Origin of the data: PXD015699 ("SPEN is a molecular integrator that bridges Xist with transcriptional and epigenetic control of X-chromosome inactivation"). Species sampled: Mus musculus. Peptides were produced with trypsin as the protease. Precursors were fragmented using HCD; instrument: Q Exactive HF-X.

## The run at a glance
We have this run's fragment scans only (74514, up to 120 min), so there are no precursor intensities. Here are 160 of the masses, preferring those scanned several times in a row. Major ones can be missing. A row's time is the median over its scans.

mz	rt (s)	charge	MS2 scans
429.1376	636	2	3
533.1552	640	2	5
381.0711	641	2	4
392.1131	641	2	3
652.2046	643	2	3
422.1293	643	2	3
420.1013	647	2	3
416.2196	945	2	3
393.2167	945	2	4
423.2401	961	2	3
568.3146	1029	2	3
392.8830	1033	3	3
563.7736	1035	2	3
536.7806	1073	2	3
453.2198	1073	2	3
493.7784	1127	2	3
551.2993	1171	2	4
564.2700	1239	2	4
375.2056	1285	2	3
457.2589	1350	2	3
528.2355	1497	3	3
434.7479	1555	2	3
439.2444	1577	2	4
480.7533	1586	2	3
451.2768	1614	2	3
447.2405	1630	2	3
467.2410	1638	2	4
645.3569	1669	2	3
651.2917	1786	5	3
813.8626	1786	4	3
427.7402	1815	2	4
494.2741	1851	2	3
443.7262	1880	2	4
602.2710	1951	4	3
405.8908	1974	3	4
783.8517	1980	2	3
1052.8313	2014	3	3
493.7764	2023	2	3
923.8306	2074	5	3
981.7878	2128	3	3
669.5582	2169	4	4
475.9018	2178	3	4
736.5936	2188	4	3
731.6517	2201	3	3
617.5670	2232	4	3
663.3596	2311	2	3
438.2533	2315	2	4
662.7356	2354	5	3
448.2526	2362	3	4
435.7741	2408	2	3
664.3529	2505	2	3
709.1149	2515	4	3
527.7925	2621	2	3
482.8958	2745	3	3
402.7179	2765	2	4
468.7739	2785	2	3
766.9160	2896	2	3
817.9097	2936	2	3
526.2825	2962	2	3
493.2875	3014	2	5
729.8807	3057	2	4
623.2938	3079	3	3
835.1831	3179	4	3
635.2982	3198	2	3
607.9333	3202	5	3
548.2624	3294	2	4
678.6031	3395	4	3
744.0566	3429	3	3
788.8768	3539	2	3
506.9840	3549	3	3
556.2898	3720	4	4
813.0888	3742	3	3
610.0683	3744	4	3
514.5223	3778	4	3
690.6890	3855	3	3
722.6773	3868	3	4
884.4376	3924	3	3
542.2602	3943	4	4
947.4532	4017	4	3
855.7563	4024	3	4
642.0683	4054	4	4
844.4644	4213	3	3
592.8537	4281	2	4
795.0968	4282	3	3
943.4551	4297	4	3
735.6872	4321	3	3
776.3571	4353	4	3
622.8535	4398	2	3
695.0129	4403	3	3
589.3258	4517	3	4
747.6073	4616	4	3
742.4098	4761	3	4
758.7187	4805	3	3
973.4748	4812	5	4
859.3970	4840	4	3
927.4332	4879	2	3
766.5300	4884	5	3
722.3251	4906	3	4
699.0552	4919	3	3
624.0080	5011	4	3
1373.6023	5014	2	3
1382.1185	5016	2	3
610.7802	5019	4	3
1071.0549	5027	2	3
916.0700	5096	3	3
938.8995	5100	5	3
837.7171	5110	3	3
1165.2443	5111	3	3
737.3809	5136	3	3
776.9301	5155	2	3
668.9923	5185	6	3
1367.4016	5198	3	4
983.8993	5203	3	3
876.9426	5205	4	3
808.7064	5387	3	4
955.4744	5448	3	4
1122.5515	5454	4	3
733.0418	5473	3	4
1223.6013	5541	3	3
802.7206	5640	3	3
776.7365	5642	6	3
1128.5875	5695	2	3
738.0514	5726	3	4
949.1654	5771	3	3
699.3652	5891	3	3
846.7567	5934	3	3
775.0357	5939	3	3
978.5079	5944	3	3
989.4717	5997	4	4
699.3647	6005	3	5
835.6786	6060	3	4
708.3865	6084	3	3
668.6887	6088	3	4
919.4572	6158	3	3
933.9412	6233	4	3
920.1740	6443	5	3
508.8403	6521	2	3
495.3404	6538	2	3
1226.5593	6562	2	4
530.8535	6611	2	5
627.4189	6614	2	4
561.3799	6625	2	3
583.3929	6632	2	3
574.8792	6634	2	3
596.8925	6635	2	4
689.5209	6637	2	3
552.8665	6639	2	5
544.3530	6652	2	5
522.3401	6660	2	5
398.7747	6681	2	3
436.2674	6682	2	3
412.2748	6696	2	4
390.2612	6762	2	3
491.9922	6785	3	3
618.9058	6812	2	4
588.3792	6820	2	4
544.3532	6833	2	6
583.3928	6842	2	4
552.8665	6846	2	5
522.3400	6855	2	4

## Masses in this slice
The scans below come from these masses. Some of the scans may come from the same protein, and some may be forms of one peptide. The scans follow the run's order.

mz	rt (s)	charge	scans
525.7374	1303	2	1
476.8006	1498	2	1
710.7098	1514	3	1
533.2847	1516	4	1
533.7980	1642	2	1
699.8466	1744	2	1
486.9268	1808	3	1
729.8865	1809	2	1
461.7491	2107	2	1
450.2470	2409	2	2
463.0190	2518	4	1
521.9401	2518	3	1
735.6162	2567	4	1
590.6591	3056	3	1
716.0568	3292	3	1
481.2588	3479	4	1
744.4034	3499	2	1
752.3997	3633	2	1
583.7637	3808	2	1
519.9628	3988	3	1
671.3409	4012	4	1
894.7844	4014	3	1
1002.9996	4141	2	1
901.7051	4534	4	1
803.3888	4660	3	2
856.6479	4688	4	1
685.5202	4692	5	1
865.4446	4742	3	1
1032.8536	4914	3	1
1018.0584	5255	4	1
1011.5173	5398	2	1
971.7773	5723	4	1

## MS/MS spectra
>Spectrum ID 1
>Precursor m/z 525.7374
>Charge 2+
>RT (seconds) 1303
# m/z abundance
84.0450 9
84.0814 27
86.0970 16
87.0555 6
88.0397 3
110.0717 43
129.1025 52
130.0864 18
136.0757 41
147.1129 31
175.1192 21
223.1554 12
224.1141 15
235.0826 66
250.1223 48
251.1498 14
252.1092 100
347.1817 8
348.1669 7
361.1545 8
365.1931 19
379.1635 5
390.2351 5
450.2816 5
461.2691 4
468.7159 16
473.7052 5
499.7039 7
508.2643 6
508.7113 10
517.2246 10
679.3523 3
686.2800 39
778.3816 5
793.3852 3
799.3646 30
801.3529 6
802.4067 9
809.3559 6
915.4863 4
Peptide matches:
1) NHLGSYECK 99%
Protein: Splicing factor 3A subunit 2 (Sf3a2, Q62203)
Explained peaks:
84.05	imm(E-H2O)
84.08	imm(K-NH3)
86.10	imm(L/I)
87.06	a1
110.07	imm(H)
129.10	y1-H2O
130.09	y1-NH3
136.08	imm(Y)
147.11	y1
223.16	int(HL-CO)
224.11	a2
235.08	b2-NH3
250.12	y2
251.15	int(HL)
252.11	b2
347.18	b3-H2O
348.17	b3-NH3
361.15	y3-H2O
365.19	b3
379.16	y3
468.72	y8^2
517.22	prec-NH3^2
686.28	y6
799.36	y7
801.35	b7

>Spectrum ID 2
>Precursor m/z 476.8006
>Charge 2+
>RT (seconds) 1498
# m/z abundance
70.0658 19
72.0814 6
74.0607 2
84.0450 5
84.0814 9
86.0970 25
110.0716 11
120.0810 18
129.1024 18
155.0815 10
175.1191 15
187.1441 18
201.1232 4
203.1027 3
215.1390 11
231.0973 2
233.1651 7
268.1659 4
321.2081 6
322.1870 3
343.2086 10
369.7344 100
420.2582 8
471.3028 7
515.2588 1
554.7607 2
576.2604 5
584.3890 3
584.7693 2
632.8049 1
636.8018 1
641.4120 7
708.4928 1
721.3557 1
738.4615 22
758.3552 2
Peptide matches:
1) LTPGIKPAR 99%
Protein: MAX gene-associated protein (Mga, A2AWL7)
Explained peaks:
70.07	imm(P)
74.06	imm(T)
84.08	imm(K-NH3)
86.10	imm(L/I)
155.08	int(PG)
175.12	y1
187.14	a2
215.14	b2
268.17	int(PGI)
321.21	y6^2
343.21	y3
369.73	y7^2
420.26	y8^2
471.30	y4
584.39	y5
641.41	y6
738.46	y7

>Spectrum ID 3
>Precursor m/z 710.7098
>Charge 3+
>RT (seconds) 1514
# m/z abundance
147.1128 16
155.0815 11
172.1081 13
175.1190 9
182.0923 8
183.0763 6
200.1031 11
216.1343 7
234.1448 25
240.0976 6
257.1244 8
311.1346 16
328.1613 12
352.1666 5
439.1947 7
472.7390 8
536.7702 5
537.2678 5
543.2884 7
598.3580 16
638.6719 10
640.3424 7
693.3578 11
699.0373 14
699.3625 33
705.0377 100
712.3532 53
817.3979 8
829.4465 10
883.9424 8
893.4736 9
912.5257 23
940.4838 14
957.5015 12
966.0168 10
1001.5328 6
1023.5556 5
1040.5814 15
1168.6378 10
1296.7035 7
Peptide matches:
1) QAQQQHLQQQGTRPPGLSK 99%
Protein: MAX gene-associated protein (Mga, A2AWL7)
Explained peaks:
147.11	y1
155.08	int(PG)
172.11	a2
182.09	b2-H2O
183.08	b2-NH3
200.10	b2
216.13	y2-H2O
234.14	y2
257.12	int(QQ)
311.13	b3-NH3
328.16	b3
352.17	b6-H2O^2
439.19	b4-NH3
472.74	b8-H2O^2
536.77	b9-H2O^2
537.27	b9-H2O^2+i
598.36	y6
640.34	y12-NH3^2
705.04	prec-NH3^3
817.40	b7-NH3
829.45	y15-NH3^2
883.94	b16-NH3^2
893.47	y16-NH3^2
912.53	y9
940.48	b17-NH3^2
957.50	y17-NH3^2
966.02	y17^2
1001.53	y18^2
1023.56	y10-NH3
1040.58	y10
1168.64	y11
1296.70	y12

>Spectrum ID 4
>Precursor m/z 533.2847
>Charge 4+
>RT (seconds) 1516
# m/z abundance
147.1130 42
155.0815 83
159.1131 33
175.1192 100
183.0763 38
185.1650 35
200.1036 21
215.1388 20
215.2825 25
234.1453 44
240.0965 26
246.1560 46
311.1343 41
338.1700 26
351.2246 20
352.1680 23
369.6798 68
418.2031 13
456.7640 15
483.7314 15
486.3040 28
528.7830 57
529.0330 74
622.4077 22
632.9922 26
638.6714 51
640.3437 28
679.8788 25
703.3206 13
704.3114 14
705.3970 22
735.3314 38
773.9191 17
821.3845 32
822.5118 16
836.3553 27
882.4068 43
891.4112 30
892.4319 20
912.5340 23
The same neutral mass as scan 3, at another charge and at about the same time. The peaks in common include that scan's b2, y1, y2 and y9.
Peptide matches:
1) QAQQQHLQQQGTRPPGLSK 90%
Protein: MAX gene-associated protein (Mga, A2AWL7)
Explained peaks:
147.11	y1
183.08	b2-NH3
200.10	b2
234.15	y2
311.13	b3-NH3
352.17	b6-H2O^2
456.76	y9^2
528.78	prec-H2O^4
529.03	prec-NH3^4
632.99	b17^3
640.34	y12-NH3^2
703.32	b6-H2O
704.31	b6-NH3
705.40	y13^2
773.92	y14^2
912.53	y9

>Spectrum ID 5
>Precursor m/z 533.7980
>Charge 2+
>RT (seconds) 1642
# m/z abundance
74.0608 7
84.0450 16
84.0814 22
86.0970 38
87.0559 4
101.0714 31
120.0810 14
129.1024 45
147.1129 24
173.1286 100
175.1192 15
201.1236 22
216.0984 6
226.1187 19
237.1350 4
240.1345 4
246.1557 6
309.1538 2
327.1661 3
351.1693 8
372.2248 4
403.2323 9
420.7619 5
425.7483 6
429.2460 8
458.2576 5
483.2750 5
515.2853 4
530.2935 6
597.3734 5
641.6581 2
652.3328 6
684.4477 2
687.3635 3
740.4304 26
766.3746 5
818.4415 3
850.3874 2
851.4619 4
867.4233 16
Peptide matches:
1) TPQPLTGPQK 99%
Protein: MAX gene-associated protein (Mga, A2AWL7)
Explained peaks:
74.06	a1
84.05	imm(Q-NH3)
84.08	imm(K-NH3)
86.10	imm(L/I)
101.07	imm(Q)
129.10	y1-H2O
147.11	y1
309.15	b3-H2O
327.17	b3
372.22	y3
429.25	y4
483.28	y9^2
530.29	y5
740.43	y7
851.46	y8-NH3

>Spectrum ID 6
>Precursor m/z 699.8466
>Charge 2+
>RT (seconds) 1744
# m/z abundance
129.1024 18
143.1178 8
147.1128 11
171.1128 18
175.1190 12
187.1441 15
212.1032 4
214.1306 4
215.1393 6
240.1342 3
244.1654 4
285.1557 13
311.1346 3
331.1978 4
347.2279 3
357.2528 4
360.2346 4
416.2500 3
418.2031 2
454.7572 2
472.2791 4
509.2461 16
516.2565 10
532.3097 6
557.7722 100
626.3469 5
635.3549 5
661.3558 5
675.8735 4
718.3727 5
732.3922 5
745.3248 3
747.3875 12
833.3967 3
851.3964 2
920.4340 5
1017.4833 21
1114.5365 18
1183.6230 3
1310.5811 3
Peptide matches:
1) VANPPSDADGQSLK 99%
Protein: MAX gene-associated protein (Mga, A2AWL7)
Explained peaks:
129.10	y1-H2O
143.12	a2
147.11	y1
171.11	b2
212.10	int(NP)
285.16	b3
347.23	y3
509.25	y10^2
532.31	y5
557.77	y11^2
718.37	y7
833.40	y8
920.43	y9
1017.48	y10
1114.54	y11

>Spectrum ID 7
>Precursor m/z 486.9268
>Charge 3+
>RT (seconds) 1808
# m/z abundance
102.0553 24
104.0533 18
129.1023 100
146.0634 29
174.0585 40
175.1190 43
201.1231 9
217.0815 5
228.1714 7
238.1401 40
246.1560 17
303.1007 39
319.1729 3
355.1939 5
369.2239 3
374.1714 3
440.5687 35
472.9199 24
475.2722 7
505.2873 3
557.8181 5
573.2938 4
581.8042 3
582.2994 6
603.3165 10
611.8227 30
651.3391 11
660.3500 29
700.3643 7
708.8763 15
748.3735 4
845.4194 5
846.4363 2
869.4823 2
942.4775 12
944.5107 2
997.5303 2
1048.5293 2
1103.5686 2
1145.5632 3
Peptide matches:
1) TDQGILVTNRDAR 90%
Protein: MAX gene-associated protein (Mga, A2AWL7)
Explained peaks:
175.12	y1
217.08	b2
246.16	y2
557.82	y10^2
942.48	b9
944.51	y8

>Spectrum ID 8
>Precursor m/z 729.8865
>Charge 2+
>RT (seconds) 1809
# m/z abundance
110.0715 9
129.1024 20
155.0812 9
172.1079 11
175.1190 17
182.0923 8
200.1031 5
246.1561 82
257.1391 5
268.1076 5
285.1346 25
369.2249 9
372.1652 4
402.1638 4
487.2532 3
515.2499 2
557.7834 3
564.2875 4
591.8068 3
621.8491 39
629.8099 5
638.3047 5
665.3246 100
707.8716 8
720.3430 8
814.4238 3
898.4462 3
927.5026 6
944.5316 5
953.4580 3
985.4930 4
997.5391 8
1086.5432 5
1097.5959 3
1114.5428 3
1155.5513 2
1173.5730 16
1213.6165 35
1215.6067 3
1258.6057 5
Same neutral mass as scan 7, in a different charge state and at about the same time. Recurring here: that scan's y1, y2 and y8.
Peptide matches:
1) TDQGILVTNRDAR 90%
Protein: MAX gene-associated protein (Mga, A2AWL7)
Explained peaks:
175.12	y1
246.16	y2
402.16	b4
487.25	a5
515.25	b5
621.85	y11^2
814.42	y7-NH3
927.50	y8-NH3
944.53	y8
1213.62	b11

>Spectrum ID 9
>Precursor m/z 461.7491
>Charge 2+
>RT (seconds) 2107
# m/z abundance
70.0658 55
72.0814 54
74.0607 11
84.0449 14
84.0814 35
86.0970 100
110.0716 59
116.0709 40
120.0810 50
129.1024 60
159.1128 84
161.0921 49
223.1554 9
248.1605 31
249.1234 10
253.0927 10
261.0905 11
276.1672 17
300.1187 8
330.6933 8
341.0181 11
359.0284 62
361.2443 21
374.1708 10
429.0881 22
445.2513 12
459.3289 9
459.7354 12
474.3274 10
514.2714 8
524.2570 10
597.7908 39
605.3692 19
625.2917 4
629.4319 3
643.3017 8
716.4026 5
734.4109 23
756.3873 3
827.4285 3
Peptide matches:
1) STEMILTK 99%
Protein: MAX gene-associated protein (Mga, A2AWL7)
Explained peaks:
74.06	imm(T)
84.04	imm(E-H2O)
84.08	imm(K-NH3)
86.10	imm(L/I)
129.10	y1-H2O
161.09	a2
248.16	y2
300.12	b3-H2O
361.24	y3
474.33	y4
605.37	y5
716.40	y6-H2O
734.41	y6

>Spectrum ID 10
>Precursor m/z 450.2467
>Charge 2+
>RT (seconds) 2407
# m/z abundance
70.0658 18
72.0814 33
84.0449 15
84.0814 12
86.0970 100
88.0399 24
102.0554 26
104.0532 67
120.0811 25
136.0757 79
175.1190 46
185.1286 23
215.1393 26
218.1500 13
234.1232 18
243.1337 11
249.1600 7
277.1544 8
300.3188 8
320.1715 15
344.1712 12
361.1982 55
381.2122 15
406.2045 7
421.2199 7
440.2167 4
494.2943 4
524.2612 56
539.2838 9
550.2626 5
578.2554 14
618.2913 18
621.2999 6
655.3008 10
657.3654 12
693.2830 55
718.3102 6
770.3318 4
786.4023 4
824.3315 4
Peptide matches:
1) LEYIYAK 99%
Protein: MAX gene-associated protein (Mga, A2AWL7)
Explained peaks:
84.04	imm(E-H2O)
84.08	imm(K-NH3)
86.10	imm(L/I)
102.06	imm(E)
136.08	imm(Y)
215.14	a2
218.15	y2
243.13	b2
381.21	y3
440.22	int(YIY)
494.29	y4
657.37	y5
786.40	y6
Another precursor seems to contribute: RYEEDMYWR, charge 3, m/z 449.86; its peaks: y1 175.12, b2 320.17, y2 361.20, y3 524.26, b4 578.26, y4 655.30, b5 693.28, y5 770.33

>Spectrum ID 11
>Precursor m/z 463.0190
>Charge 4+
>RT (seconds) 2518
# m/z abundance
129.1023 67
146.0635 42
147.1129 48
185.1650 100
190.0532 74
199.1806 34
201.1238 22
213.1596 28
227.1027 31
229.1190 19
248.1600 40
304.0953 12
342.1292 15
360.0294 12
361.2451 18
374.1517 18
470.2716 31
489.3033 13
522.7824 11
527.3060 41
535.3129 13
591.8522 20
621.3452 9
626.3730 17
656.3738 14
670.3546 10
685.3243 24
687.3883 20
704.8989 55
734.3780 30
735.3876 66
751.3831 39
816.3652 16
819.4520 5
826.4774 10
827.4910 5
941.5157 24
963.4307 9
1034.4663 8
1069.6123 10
Peptide matches:
1) IVIDPEIKDSLVSHRK 99%
Protein: MAX gene-associated protein (Mga, A2AWL7)
Explained peaks:
129.10	y1-H2O
147.11	y1
185.17	a2
213.16	b2
342.13	int(DPE)
470.27	y12^3
527.31	y4
535.31	y9^2
591.85	y10^2
626.37	y5
656.37	y11^2
704.90	y12^2
941.52	y8
1069.61	y9

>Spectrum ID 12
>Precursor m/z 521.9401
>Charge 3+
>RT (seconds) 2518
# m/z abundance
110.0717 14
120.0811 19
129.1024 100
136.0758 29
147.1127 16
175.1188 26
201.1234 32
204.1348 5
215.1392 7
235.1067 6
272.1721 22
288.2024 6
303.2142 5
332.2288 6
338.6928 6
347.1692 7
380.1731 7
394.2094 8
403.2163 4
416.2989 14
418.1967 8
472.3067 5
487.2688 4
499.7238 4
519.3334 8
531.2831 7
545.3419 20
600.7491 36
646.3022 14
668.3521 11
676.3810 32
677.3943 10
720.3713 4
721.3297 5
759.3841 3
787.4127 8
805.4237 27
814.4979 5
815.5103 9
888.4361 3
Peptide matches:
1) DLKDSSIEMELRK 99%
Protein: MAX gene-associated protein (Mga, A2AWL7)
Explained peaks:
129.10	y1-H2O
147.11	y1
201.12	a2
303.21	y2
338.69	y5^2
394.21	y6-H2O^2
403.22	y6^2
416.30	y3
418.20	int(KDSS)
545.34	y4
646.30	b6
668.35	y11^2
676.38	y5
759.38	b7
787.41	y6-H2O
805.42	y6
888.44	b8

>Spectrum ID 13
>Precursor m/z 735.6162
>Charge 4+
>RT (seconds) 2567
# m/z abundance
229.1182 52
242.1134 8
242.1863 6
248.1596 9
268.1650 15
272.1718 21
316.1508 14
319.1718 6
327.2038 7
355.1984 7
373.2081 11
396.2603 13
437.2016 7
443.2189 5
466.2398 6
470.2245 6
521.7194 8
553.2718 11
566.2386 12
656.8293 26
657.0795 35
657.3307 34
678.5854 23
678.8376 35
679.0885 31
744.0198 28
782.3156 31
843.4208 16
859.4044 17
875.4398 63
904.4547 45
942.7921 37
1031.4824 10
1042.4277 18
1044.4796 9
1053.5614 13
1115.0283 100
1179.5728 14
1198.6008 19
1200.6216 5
Peptide matches:
1) IDSPGLKPASQQVYRKEPYSEEMMR 90%
Protein: Zona occludens protein 1 (Tjp1, B9EHJ3)
Explained peaks:
229.12	b2
242.11	int(SPG)
242.19	int(LK)
268.17	int(PGL)
316.15	b3
355.20	int(KEP)
396.26	int(PGLK)
437.20	y3
470.22	b5
521.72	y8^2
566.24	y4
656.83	y22^4
657.08	y22^4+i
657.33	y22^4+2i
678.59	y23^4
678.84	y23^4+i
679.09	y23^4+2i
782.32	y6
859.40	y13^2
875.44	y22^3
904.45	y23^3
942.79	y24^3
1042.43	y8
1115.03	y18^2

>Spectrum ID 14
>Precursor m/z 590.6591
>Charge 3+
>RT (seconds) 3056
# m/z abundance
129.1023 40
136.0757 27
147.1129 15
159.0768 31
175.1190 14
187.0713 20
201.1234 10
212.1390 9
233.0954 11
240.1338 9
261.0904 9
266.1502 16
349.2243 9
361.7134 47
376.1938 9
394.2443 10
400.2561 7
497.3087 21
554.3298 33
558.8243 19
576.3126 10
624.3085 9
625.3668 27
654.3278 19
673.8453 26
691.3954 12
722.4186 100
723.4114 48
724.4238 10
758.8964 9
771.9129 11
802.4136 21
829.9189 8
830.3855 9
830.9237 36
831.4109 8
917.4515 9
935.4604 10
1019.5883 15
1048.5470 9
Peptide matches:
1) MEKPPAPPSLPAGPPGVK 99%
Protein: Splicing factor 3A subunit 2 (Sf3a2, Q62203)
Explained peaks:
129.10	y1-H2O
147.11	y1
201.12	int(SL)
233.10	a2
261.09	b2
266.15	int(PPA)
361.71	y8^2
376.19	b7^2
394.24	int(KPPA)
400.26	y4
497.31	y5
554.33	y6
558.82	y12^2
625.37	y7
654.33	b6
691.40	y15^2
722.42	y8
831.41	b8-NH3
917.45	b9-H2O
935.46	b9
1019.59	y11
1048.55	b10

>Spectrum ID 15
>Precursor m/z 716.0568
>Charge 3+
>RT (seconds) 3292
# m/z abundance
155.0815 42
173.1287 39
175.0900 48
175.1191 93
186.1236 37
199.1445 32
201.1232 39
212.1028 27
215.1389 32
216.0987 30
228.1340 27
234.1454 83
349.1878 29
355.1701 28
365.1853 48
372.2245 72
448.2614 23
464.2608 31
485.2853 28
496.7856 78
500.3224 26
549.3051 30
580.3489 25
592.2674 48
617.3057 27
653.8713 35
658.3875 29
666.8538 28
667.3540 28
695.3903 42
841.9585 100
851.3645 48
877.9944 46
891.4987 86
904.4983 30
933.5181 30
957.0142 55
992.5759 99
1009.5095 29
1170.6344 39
Peptide matches:
1) RPIAARPSPGGVFTQFVMSK 90%
Protein: MAX gene-associated protein (Mga, A2AWL7)
Explained peaks:
175.12	b3-H2O^2
212.10	int(PGG)
234.15	y2
365.19	y3
464.26	y4
580.35	b12^2
653.87	b13^2
695.39	b14-H2O^2
841.96	b16^2
891.50	b17^2
957.01	b18^2

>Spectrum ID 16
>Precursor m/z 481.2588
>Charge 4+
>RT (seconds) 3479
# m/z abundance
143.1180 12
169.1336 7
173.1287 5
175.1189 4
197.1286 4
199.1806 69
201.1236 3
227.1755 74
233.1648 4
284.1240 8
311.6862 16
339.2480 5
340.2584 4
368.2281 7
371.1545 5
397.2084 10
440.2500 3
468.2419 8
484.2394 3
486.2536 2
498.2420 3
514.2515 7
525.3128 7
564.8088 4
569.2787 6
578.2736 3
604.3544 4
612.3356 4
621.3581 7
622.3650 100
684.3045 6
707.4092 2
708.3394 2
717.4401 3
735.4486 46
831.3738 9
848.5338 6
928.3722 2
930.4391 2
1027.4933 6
Peptide matches:
1) AVPGTDLKIPVFDAGHER 90%
Protein: DNA methyltransferase 1-associated protein 1 (Dmap1, Q9JI44)
Explained peaks:
143.12	a2
175.12	y1
498.24	y4
514.25	y9^2
569.28	y5
684.30	y6
831.37	y7
930.44	y8
1027.49	y9

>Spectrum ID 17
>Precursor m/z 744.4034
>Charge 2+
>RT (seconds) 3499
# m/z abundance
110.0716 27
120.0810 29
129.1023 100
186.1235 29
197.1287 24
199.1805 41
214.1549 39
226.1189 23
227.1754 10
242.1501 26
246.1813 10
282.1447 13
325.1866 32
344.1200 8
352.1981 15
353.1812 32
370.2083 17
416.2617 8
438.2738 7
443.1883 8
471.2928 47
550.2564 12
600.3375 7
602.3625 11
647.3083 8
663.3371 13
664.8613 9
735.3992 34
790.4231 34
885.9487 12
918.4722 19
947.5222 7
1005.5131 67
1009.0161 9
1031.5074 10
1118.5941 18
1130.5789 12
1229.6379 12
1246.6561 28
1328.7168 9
Peptide matches:
1) QLGAISQGMSVQLR 99%
Protein: Nuclear receptor corepressor 2 (Ncor2, E9PY55)
Explained peaks:
214.15	a2
242.15	b2
282.14	b3-NH3
352.20	b4-H2O
353.18	b4-NH3
370.21	b4
416.26	y3
602.36	y5
735.40	prec-H2O^2
790.42	y7
1005.51	y9
1118.59	y10
1229.64	y12-NH3
1246.66	y12

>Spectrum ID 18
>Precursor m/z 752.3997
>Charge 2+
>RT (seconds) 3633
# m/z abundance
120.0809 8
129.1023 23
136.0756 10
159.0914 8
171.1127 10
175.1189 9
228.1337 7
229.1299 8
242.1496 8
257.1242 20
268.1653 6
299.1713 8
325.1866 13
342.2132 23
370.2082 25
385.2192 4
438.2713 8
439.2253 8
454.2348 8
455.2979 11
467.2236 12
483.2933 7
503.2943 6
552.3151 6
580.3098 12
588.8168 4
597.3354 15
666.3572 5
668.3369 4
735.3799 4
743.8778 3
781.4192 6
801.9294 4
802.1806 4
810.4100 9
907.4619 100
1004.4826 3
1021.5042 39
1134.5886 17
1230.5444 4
Against scan 17, the neutral mass is about 15.99 Da heavier. The peaks in common include scan 17's b2 and b4. Shifted by that mass: that scan's y9 to 1021.50, y10 to 1134.59.
Peptide matches:
1) QLGAISQGM[Oxidation]SVQLR 90%
Protein: Nuclear receptor corepressor 2 (Ncor2, E9PY55)
Explained peaks:
175.12	y1
242.15	b2
299.17	b3
342.21	a4
370.21	b4
455.30	a5
483.29	b5
552.32	b6-H2O
1004.48	y9-NH3
1021.50	y9
1134.59	y10

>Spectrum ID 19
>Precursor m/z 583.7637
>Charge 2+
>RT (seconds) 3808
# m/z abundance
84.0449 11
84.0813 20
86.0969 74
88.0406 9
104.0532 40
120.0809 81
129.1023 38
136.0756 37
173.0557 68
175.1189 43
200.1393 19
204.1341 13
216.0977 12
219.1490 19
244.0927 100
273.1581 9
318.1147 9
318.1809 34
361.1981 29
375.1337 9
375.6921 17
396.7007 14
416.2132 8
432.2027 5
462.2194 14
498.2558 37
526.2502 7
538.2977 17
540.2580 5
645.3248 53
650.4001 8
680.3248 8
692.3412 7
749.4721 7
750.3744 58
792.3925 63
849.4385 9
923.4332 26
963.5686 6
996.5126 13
Peptide matches:
1) DGAMFFHWR 99%
Protein: DNA methyltransferase 1-associated protein 1 (Dmap1, Q9JI44)
Explained peaks:
88.04	a1
104.05	imm(M)
120.08	imm(F)
173.06	b2
175.12	y1
216.10	a3
244.09	b3
361.20	y2
375.13	b4
396.70	y5^2
432.20	int(FFH)
462.22	y6^2
498.26	y3
526.25	y8^2
645.32	y4
792.39	y5
923.43	y6

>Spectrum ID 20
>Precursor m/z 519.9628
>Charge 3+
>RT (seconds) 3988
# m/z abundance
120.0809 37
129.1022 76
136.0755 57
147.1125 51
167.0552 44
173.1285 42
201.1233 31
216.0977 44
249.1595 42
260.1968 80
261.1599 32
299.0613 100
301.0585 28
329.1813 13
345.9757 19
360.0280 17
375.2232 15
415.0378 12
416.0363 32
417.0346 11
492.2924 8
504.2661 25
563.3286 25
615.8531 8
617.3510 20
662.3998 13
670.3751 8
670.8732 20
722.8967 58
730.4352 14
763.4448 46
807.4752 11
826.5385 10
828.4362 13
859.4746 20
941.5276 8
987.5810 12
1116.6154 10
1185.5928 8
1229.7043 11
Peptide matches:
1) ISQLEKELIEDLK 99%
Protein: MAX gene-associated protein (Mga, A2AWL7)
Explained peaks:
129.10	y1-H2O
147.11	y1
173.13	a2
201.12	b2
260.20	y2
329.18	b3
375.22	y3
504.27	y4
617.35	y5
670.38	y11-H2O^2
670.87	y11-NH3^2
722.90	y12^2
730.44	y6
859.47	y7
941.53	b8
987.58	y8
1116.62	y9
1229.70	y10

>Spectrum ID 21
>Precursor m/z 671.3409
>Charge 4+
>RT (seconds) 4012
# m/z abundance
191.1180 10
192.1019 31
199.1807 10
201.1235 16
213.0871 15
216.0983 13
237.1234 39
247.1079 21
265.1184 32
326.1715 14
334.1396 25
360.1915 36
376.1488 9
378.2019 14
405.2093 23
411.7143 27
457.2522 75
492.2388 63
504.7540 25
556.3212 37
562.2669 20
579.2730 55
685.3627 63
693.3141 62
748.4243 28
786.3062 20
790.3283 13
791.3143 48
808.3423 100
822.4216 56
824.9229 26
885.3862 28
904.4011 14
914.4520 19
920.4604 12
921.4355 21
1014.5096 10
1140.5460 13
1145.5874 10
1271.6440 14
Peptide matches:
1) YTLLKEPNWKYPDILDNSSTER 99%
Protein: MAX gene-associated protein (Mga, A2AWL7)
Explained peaks:
213.09	int(PD)
237.12	a2
247.11	b2-H2O
265.12	b2
326.17	int(PDI)
360.19	b3-H2O
376.15	int(YPD)
378.20	b3
405.21	y3
492.24	y4
579.27	y5
693.31	y6
748.42	b6
790.33	y7-H2O
791.31	y7-NH3
808.34	y7
824.92	b13^2
904.40	y8-NH3
921.44	y8

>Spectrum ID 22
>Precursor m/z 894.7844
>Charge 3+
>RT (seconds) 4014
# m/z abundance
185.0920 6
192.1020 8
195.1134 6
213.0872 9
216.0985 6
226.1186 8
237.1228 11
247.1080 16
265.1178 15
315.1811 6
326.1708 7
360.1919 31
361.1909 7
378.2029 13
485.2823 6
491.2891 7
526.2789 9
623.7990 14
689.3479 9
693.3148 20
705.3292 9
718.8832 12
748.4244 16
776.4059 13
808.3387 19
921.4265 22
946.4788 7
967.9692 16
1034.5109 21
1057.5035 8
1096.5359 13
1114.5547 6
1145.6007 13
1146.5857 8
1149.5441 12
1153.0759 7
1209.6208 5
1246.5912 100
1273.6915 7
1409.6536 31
Same neutral mass as scan 21, at another charge and at about the same time. Recurring here: scan 21's b2, b3, b6, y6, y7 and y8.
Peptide matches:
1) YTLLKEPNWKYPDILDNSSTER 99%
Protein: MAX gene-associated protein (Mga, A2AWL7)
Explained peaks:
185.09	int(PD-CO)
213.09	int(PD)
237.12	a2
247.11	b2-H2O
265.12	b2
315.18	int(WK)
326.17	int(PDI)
360.19	b3-H2O
378.20	b3
491.29	b4
526.28	int(PNWK)
623.80	y11^2
693.31	y6
705.33	y12^2
718.88	b11^2
748.42	b6
808.34	y7
921.43	y8
967.97	y16^2
1034.51	y9
1096.54	y18^2
1145.60	b9
1149.54	y10
1153.08	y19^2
1209.62	y20^2
1246.59	y11
1273.69	b10
1409.65	y12

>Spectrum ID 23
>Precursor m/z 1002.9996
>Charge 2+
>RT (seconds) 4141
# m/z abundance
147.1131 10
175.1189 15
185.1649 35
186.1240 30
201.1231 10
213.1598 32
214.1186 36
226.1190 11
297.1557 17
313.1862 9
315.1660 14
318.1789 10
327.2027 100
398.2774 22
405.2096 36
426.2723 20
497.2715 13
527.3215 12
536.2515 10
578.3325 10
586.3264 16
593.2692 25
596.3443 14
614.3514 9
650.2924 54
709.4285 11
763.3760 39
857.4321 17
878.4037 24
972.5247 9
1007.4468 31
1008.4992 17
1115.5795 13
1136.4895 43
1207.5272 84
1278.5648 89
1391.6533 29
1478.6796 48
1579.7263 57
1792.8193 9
Peptide matches:
1) IVNVTSLAAEEDLGGMSGNK 99%
Protein: MAX gene-associated protein (Mga, A2AWL7)
Explained peaks:
147.11	y1
185.16	a2
186.12	int(VN-CO)
201.12	int(VT)
213.16	b2
214.12	int(VN)
297.16	int(NVT-H2O)
313.19	int(VNV)
315.17	int(NVT)
318.18	y3
327.20	b3
398.28	a4
405.21	y4
426.27	b4
527.32	b5
536.25	y5
593.27	y6
596.34	b6-H2O
614.35	b6
650.29	y7
709.43	b7-H2O
763.38	y8
878.40	y9
1007.45	y10
1136.49	y11
1207.53	y12
1278.56	y13
1391.65	y14
1478.68	y15
1579.73	y16

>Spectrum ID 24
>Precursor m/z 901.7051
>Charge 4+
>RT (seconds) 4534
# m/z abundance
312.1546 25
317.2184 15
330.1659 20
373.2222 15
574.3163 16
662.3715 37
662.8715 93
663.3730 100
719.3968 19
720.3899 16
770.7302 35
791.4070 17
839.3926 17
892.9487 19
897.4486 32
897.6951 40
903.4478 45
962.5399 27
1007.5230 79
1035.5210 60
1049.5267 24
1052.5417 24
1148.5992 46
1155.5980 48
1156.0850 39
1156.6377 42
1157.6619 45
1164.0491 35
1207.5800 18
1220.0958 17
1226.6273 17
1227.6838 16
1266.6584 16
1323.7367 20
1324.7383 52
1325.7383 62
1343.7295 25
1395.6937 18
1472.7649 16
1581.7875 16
Peptide matches:
1) QAIDQGRSPVIIDNTNTQAWEMKPYVEMAIGK 60%
2) something unlisted 40%
Protein: NEDD4-binding protein 2-like 2 (N4bp2l2, Q8JZS6), if the peptide is right
Explained peaks:
317.22	y3
574.32	b11-H2O^2
791.41	y13^2
839.39	b8-NH3
897.45	prec-NH3^4
897.70	prec-NH3^4+i
903.45	b17-H2O^2
1007.52	y9
1035.52	b10-NH3
1052.54	b10
1148.60	b11-NH3
1220.10	y21^2
1266.66	y11
1395.69	y12
1581.79	y13

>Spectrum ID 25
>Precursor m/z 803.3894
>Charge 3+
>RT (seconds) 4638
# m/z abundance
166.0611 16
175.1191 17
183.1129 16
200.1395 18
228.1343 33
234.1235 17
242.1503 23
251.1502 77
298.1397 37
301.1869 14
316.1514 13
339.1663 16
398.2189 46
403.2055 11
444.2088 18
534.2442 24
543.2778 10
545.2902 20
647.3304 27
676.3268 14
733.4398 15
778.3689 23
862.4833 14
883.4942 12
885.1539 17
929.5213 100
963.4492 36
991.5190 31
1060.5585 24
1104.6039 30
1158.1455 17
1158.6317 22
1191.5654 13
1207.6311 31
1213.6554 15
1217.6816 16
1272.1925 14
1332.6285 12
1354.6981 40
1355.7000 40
Peptide matches:
1) IGTQLEGSSASSVDLGQMLMNNR 90%
Protein: MAX gene-associated protein (Mga, A2AWL7)
Explained peaks:
175.12	y1
403.21	y3
534.24	y4
647.33	y5
778.37	y6
963.45	y8
1191.57	y10
1332.63	b14
Another precursor seems to contribute: DSLQVQVQGNQIHHLGQLLLEEYRLPGK, charge 4, m/z 803.94; its peaks: y3 301.19, b3 316.15, b4 444.21, b5 543.28, y6 733.44, y7 862.48, y8 991.52, y9 1104.60, y10 1217.68

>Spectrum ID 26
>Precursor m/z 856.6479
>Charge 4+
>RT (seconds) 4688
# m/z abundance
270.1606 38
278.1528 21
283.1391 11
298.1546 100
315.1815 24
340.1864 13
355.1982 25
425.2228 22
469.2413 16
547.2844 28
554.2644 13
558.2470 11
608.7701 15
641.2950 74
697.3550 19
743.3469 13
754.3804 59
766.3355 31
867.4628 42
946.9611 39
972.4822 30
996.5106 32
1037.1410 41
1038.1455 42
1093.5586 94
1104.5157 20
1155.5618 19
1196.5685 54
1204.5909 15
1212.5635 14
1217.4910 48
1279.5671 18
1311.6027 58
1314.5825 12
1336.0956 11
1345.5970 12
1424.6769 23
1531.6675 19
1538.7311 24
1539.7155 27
Peptide matches:
1) WKGFSEEHNTWEPEKNLDCPELISEFMK 99%
Protein: Chromobox protein homolog 5 (Cbx5, Q61686)
Explained peaks:
278.15	y2
298.15	b2-NH3
315.18	b2
340.19	int(PEL)
355.20	int(PEK)
425.22	y3
469.24	int(PEKN)
547.28	y9^2
554.26	y4
558.25	b9^2
608.77	b10^2
641.30	y5
697.36	int(PEKNLD)
743.35	b18^3
754.38	y6
766.34	b12^2
867.46	y7
946.96	y16^2
996.51	y8
1037.14	y26^3
1093.56	y9
1104.52	y18^2
1196.57	y10
1311.60	y11
1336.10	y22-H2O^2
1424.68	y12
1531.67	b12
1538.73	y13

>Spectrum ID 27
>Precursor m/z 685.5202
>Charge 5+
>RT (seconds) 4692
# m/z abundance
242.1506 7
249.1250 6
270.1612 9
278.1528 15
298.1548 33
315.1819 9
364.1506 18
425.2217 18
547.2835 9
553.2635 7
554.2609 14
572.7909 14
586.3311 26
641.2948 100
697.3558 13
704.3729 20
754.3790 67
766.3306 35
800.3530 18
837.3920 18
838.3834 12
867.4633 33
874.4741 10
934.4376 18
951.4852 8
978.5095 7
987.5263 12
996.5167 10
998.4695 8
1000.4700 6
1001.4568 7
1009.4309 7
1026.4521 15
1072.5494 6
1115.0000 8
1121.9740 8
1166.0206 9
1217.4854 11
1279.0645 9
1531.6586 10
Same neutral mass as scan 26, in a different charge state and at about the same time. The peaks in common include that scan's y2, y3, y4, y5, y6, y7, y8 and y9^2.
Peptide matches:
1) WKGFSEEHNTWEPEKNLDCPELISEFMK 90%
Protein: Chromobox protein homolog 5 (Cbx5, Q61686)
Explained peaks:
278.15	y2
298.15	b2-NH3
315.18	b2
364.15	int(FSE)
425.22	y3
547.28	y9^2
554.26	y4
641.29	y5
697.36	int(PEKNLD)
754.38	y6
766.33	b12^2
867.46	y7
934.44	b15-H2O^2
978.51	y8-H2O
996.52	y8
1001.46	b8
1166.02	b19^2
1279.06	b21^2
1531.66	b12

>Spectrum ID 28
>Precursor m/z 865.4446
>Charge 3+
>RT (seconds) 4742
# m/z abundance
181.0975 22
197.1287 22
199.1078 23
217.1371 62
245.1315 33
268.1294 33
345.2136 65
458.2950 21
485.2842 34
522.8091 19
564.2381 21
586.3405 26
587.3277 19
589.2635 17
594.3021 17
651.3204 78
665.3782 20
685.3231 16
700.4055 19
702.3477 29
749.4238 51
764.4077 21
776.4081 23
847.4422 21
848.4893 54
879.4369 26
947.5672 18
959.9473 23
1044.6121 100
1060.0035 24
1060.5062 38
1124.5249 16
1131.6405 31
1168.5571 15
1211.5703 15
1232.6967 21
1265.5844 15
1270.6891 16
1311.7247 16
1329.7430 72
Peptide matches:
1) LMETNIGFSSNAPTSPVVYQLPTK 99%
Protein: MAX gene-associated protein (Mga, A2AWL7)
Explained peaks:
181.10	int(PT-H2O)
197.13	int(PV)
199.11	int(PT)
217.14	a2
245.13	b2
345.21	y3
458.30	y4
522.81	y9^2
589.26	b5
665.38	y12^2
685.32	b6-NH3
700.41	int(PVVYQL)
702.35	b6
749.42	y6
848.49	y7
947.57	y8
1044.61	y9
1131.64	y10
1232.70	y11
1265.58	b12
1311.72	y12-H2O
1329.74	y12

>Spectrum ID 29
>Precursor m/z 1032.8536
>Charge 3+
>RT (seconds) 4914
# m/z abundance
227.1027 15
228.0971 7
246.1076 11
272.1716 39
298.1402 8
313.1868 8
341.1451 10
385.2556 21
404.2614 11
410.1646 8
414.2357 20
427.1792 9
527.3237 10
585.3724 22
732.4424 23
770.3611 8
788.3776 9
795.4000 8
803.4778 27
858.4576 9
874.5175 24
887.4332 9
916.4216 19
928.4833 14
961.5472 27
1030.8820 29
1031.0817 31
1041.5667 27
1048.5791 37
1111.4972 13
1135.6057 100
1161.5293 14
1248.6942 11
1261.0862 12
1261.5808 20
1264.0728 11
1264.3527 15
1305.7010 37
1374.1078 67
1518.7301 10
Peptide matches:
1) SGTIESGGVLKTEDGSWSGISSSAAFSIIPR 90%
Protein: MAX gene-associated protein (Mga, A2AWL7)
Explained peaks:
228.10	b3-H2O
246.11	b3
272.17	y2
385.26	y3
585.37	y5
732.44	y6
770.36	b9-H2O
788.38	b9
803.48	y7
874.52	y8
916.42	b19-NH3^2
961.55	y9
1048.58	y10
1135.61	y11
1248.69	y12
1518.73	b16
Another precursor seems to contribute: LTQAITETPENSVPEAEVEDDEGWMSHVLQFEDKTR, charge 4, m/z 1033.48; its peaks: y3 404.26, b4 414.24, y6 795.40, b8 858.46

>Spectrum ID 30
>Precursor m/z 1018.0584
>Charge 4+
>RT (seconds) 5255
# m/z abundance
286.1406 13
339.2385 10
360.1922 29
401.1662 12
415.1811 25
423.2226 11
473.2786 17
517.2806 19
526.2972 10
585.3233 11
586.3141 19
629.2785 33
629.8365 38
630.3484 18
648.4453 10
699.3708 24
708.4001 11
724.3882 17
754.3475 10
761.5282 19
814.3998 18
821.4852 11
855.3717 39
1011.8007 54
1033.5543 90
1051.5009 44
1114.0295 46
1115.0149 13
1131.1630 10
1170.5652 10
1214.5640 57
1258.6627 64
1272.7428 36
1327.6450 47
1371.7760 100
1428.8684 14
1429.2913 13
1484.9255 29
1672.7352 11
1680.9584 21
Peptide matches:
1) VEGEVDPEPVYIPTPSVIEPIKPLVLPQPDLSSTTKGK 90%
Protein: MAX gene-associated protein (Mga, A2AWL7)
Explained peaks:
286.14	b3
339.24	int(PIK)
360.19	int(PVY)
401.17	int(GEVD)
415.18	b4
423.22	int(PEPV)
473.28	int(PVYI)
517.28	y10^2
629.28	b6
629.84	y12^2
648.45	int(PIKPLV)
699.37	int(PEPVYI)
708.40	y7
821.49	y8
855.37	b8
1033.55	y10
1051.50	b10
1131.16	y21^2
1214.56	b11
1258.66	y12
1272.74	y24^2
1327.65	b12
1371.78	y26^2
1680.96	y16

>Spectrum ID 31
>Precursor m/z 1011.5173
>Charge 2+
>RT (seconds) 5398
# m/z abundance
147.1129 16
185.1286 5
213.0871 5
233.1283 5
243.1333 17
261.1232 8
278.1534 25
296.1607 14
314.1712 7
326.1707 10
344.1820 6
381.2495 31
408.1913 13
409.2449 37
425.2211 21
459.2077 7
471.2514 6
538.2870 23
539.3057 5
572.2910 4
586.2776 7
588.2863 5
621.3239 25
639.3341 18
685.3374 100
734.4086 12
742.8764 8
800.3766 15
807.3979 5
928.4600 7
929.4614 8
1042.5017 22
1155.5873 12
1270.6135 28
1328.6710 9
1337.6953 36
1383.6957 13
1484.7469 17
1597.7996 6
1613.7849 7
Peptide matches:
1) [Gln->pyro-Glu]-QLALETIDINKDPYFMK 99%
Protein: Splicing factor 3A subunit 2 (Sf3a2, Q62203)
Explained peaks:
147.11	y1
185.13	int(LA)
213.09	int(DP)
233.13	int(PY-CO)
243.13	int(LE)
261.12	int(PY)
278.15	y2
296.16	b3
314.17	int(ALE)
326.17	int(LET-H2O)
344.18	int(LET)
381.25	a4
408.19	y3-NH3
409.24	b4
425.22	y3
459.21	int(ETID)
538.29	b5
588.29	y4
621.32	b6-H2O
639.33	b6
685.34	y5
734.41	b7-H2O
742.88	y12^2
807.40	y13^2
928.46	y7
929.46	b16-H2O^2
1042.50	y8
1155.59	y9
1270.61	y10
1337.70	b12
1383.70	y11
1484.75	y12
1597.80	b14
1613.78	y13

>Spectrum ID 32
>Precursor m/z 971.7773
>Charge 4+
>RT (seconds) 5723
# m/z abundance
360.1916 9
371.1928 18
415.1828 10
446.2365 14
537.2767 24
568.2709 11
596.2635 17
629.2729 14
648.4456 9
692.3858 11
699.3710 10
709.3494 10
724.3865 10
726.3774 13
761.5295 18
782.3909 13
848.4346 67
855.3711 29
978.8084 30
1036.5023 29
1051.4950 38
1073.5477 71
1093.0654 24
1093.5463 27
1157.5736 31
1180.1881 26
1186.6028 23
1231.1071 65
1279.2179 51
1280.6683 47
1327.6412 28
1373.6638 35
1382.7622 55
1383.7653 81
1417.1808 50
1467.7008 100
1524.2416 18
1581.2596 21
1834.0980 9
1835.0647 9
Relative to scan 30, the neutral mass is about 185.12 Da lighter. Shared peaks include scan 30's b4, b6, b8, b10 and b12. Moved by the same mass, divided by the ion's charge: scan 30's y10 to 848.43 (y8 here), y12 to 1073.55 (y10 here), y12^2 to 537.28 (y10^2 here), y24^2 to 1180.19 (y22^2 here), y26^2 to 1279.22 (y24^2 here).
Peptide matches:
1) VEGEVDPEPVYIPTPSVIEPIKPLVLPQPDLSSTTK 90%
Protein: MAX gene-associated protein (Mga, A2AWL7)
Explained peaks:
360.19	int(PVY)
415.18	b4
537.28	y10^2
629.27	b6
648.45	int(PIKPLV)
699.37	int(PEPVYI)
848.43	y8
855.37	b8
1051.50	b10
1073.55	y10
1180.19	y22^2
1279.22	y24^2
1327.64	b12

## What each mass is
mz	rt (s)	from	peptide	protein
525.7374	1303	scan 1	NHLGSYECK	Sf3a2
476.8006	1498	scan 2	LTPGIKPAR	Mga
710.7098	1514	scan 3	QAQQQHLQQQGTRPPGLSK	Mga
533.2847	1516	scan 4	QAQQQHLQQQGTRPPGLSK	Mga
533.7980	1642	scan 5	TPQPLTGPQK	Mga
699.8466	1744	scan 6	VANPPSDADGQSLK	Mga
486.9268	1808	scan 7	TDQGILVTNRDAR	Mga
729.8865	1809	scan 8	TDQGILVTNRDAR	Mga
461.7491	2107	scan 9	STEMILTK	Mga
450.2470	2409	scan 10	LEYIYAK	Mga
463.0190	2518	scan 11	IVIDPEIKDSLVSHRK	Mga
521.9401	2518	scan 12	DLKDSSIEMELRK	Mga
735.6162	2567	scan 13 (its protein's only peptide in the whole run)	IDSPGLKPASQQVYRKEPYSEEMMR	Tjp1 (rests on one peptide)
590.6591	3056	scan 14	MEKPPAPPSLPAGPPGVK	Sf3a2
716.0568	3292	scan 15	RPIAARPSPGGVFTQFVMSK	Mga
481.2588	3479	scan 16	AVPGTDLKIPVFDAGHER	Dmap1
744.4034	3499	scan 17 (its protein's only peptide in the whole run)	QLGAISQGMSVQLR	Ncor2 (rests on one peptide)
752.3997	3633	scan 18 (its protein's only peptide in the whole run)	QLGAISQGM[Oxidation]SVQLR	Ncor2 (rests on one peptide)
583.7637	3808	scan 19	DGAMFFHWR	Dmap1
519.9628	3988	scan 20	ISQLEKELIEDLK	Mga
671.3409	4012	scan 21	YTLLKEPNWKYPDILDNSSTER	Mga
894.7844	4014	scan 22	YTLLKEPNWKYPDILDNSSTER	Mga
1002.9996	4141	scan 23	IVNVTSLAAEEDLGGMSGNK	Mga
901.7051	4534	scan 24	QAIDQGRSPVIIDNTNTQAWEMKPYVEMAIGK (uncertain)	N4bp2l2, if the peptide is right
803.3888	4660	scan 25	IGTQLEGSSASSVDLGQMLMNNR	Mga
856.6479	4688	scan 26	WKGFSEEHNTWEPEKNLDCPELISEFMK	Cbx5
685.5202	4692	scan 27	WKGFSEEHNTWEPEKNLDCPELISEFMK	Cbx5
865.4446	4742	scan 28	LMETNIGFSSNAPTSPVVYQLPTK	Mga
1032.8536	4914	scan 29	SGTIESGGVLKTEDGSWSGISSSAAFSIIPR	Mga
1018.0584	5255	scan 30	VEGEVDPEPVYIPTPSVIEPIKPLVLPQPDLSSTTKGK	Mga
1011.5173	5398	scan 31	[Gln->pyro-Glu]-QLALETIDINKDPYFMK	Sf3a2
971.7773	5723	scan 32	VEGEVDPEPVYIPTPSVIEPIKPLVLPQPDLSSTTK	Mga

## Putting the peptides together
- Scans 1, 14 and 31: 3 peptides of Splicing factor 3A subunit 2 (Sf3a2, Q62203). These scans cover residues 32-57 and 204-221 of its 475 residues.
- Scans 2, 3, 4, 5, 6, 7, 8, 9, 10, 11, 12, 15, 20, 21, 22, 23, 25, 28, 29, 30 and 32: 18 peptides of MAX gene-associated protein (Mga, A2AWL7). These scans cover residues 36-48, 92-99, 540-561, 700-712, 834-857, 969-987, 1159-1205, 1518-1537, 1550-1559, 2169-2199, 2453-2459, 2483-2505, 2590-2609, 2722-2734, 2867-2882 and 2934-2947 of its 3003 residues.
- Scans 16 and 19: 2 peptides of DNA methyltransferase 1-associated protein 1 (Dmap1, Q9JI44). These scans cover residues 107-115 and 207-224 of its 468 residues.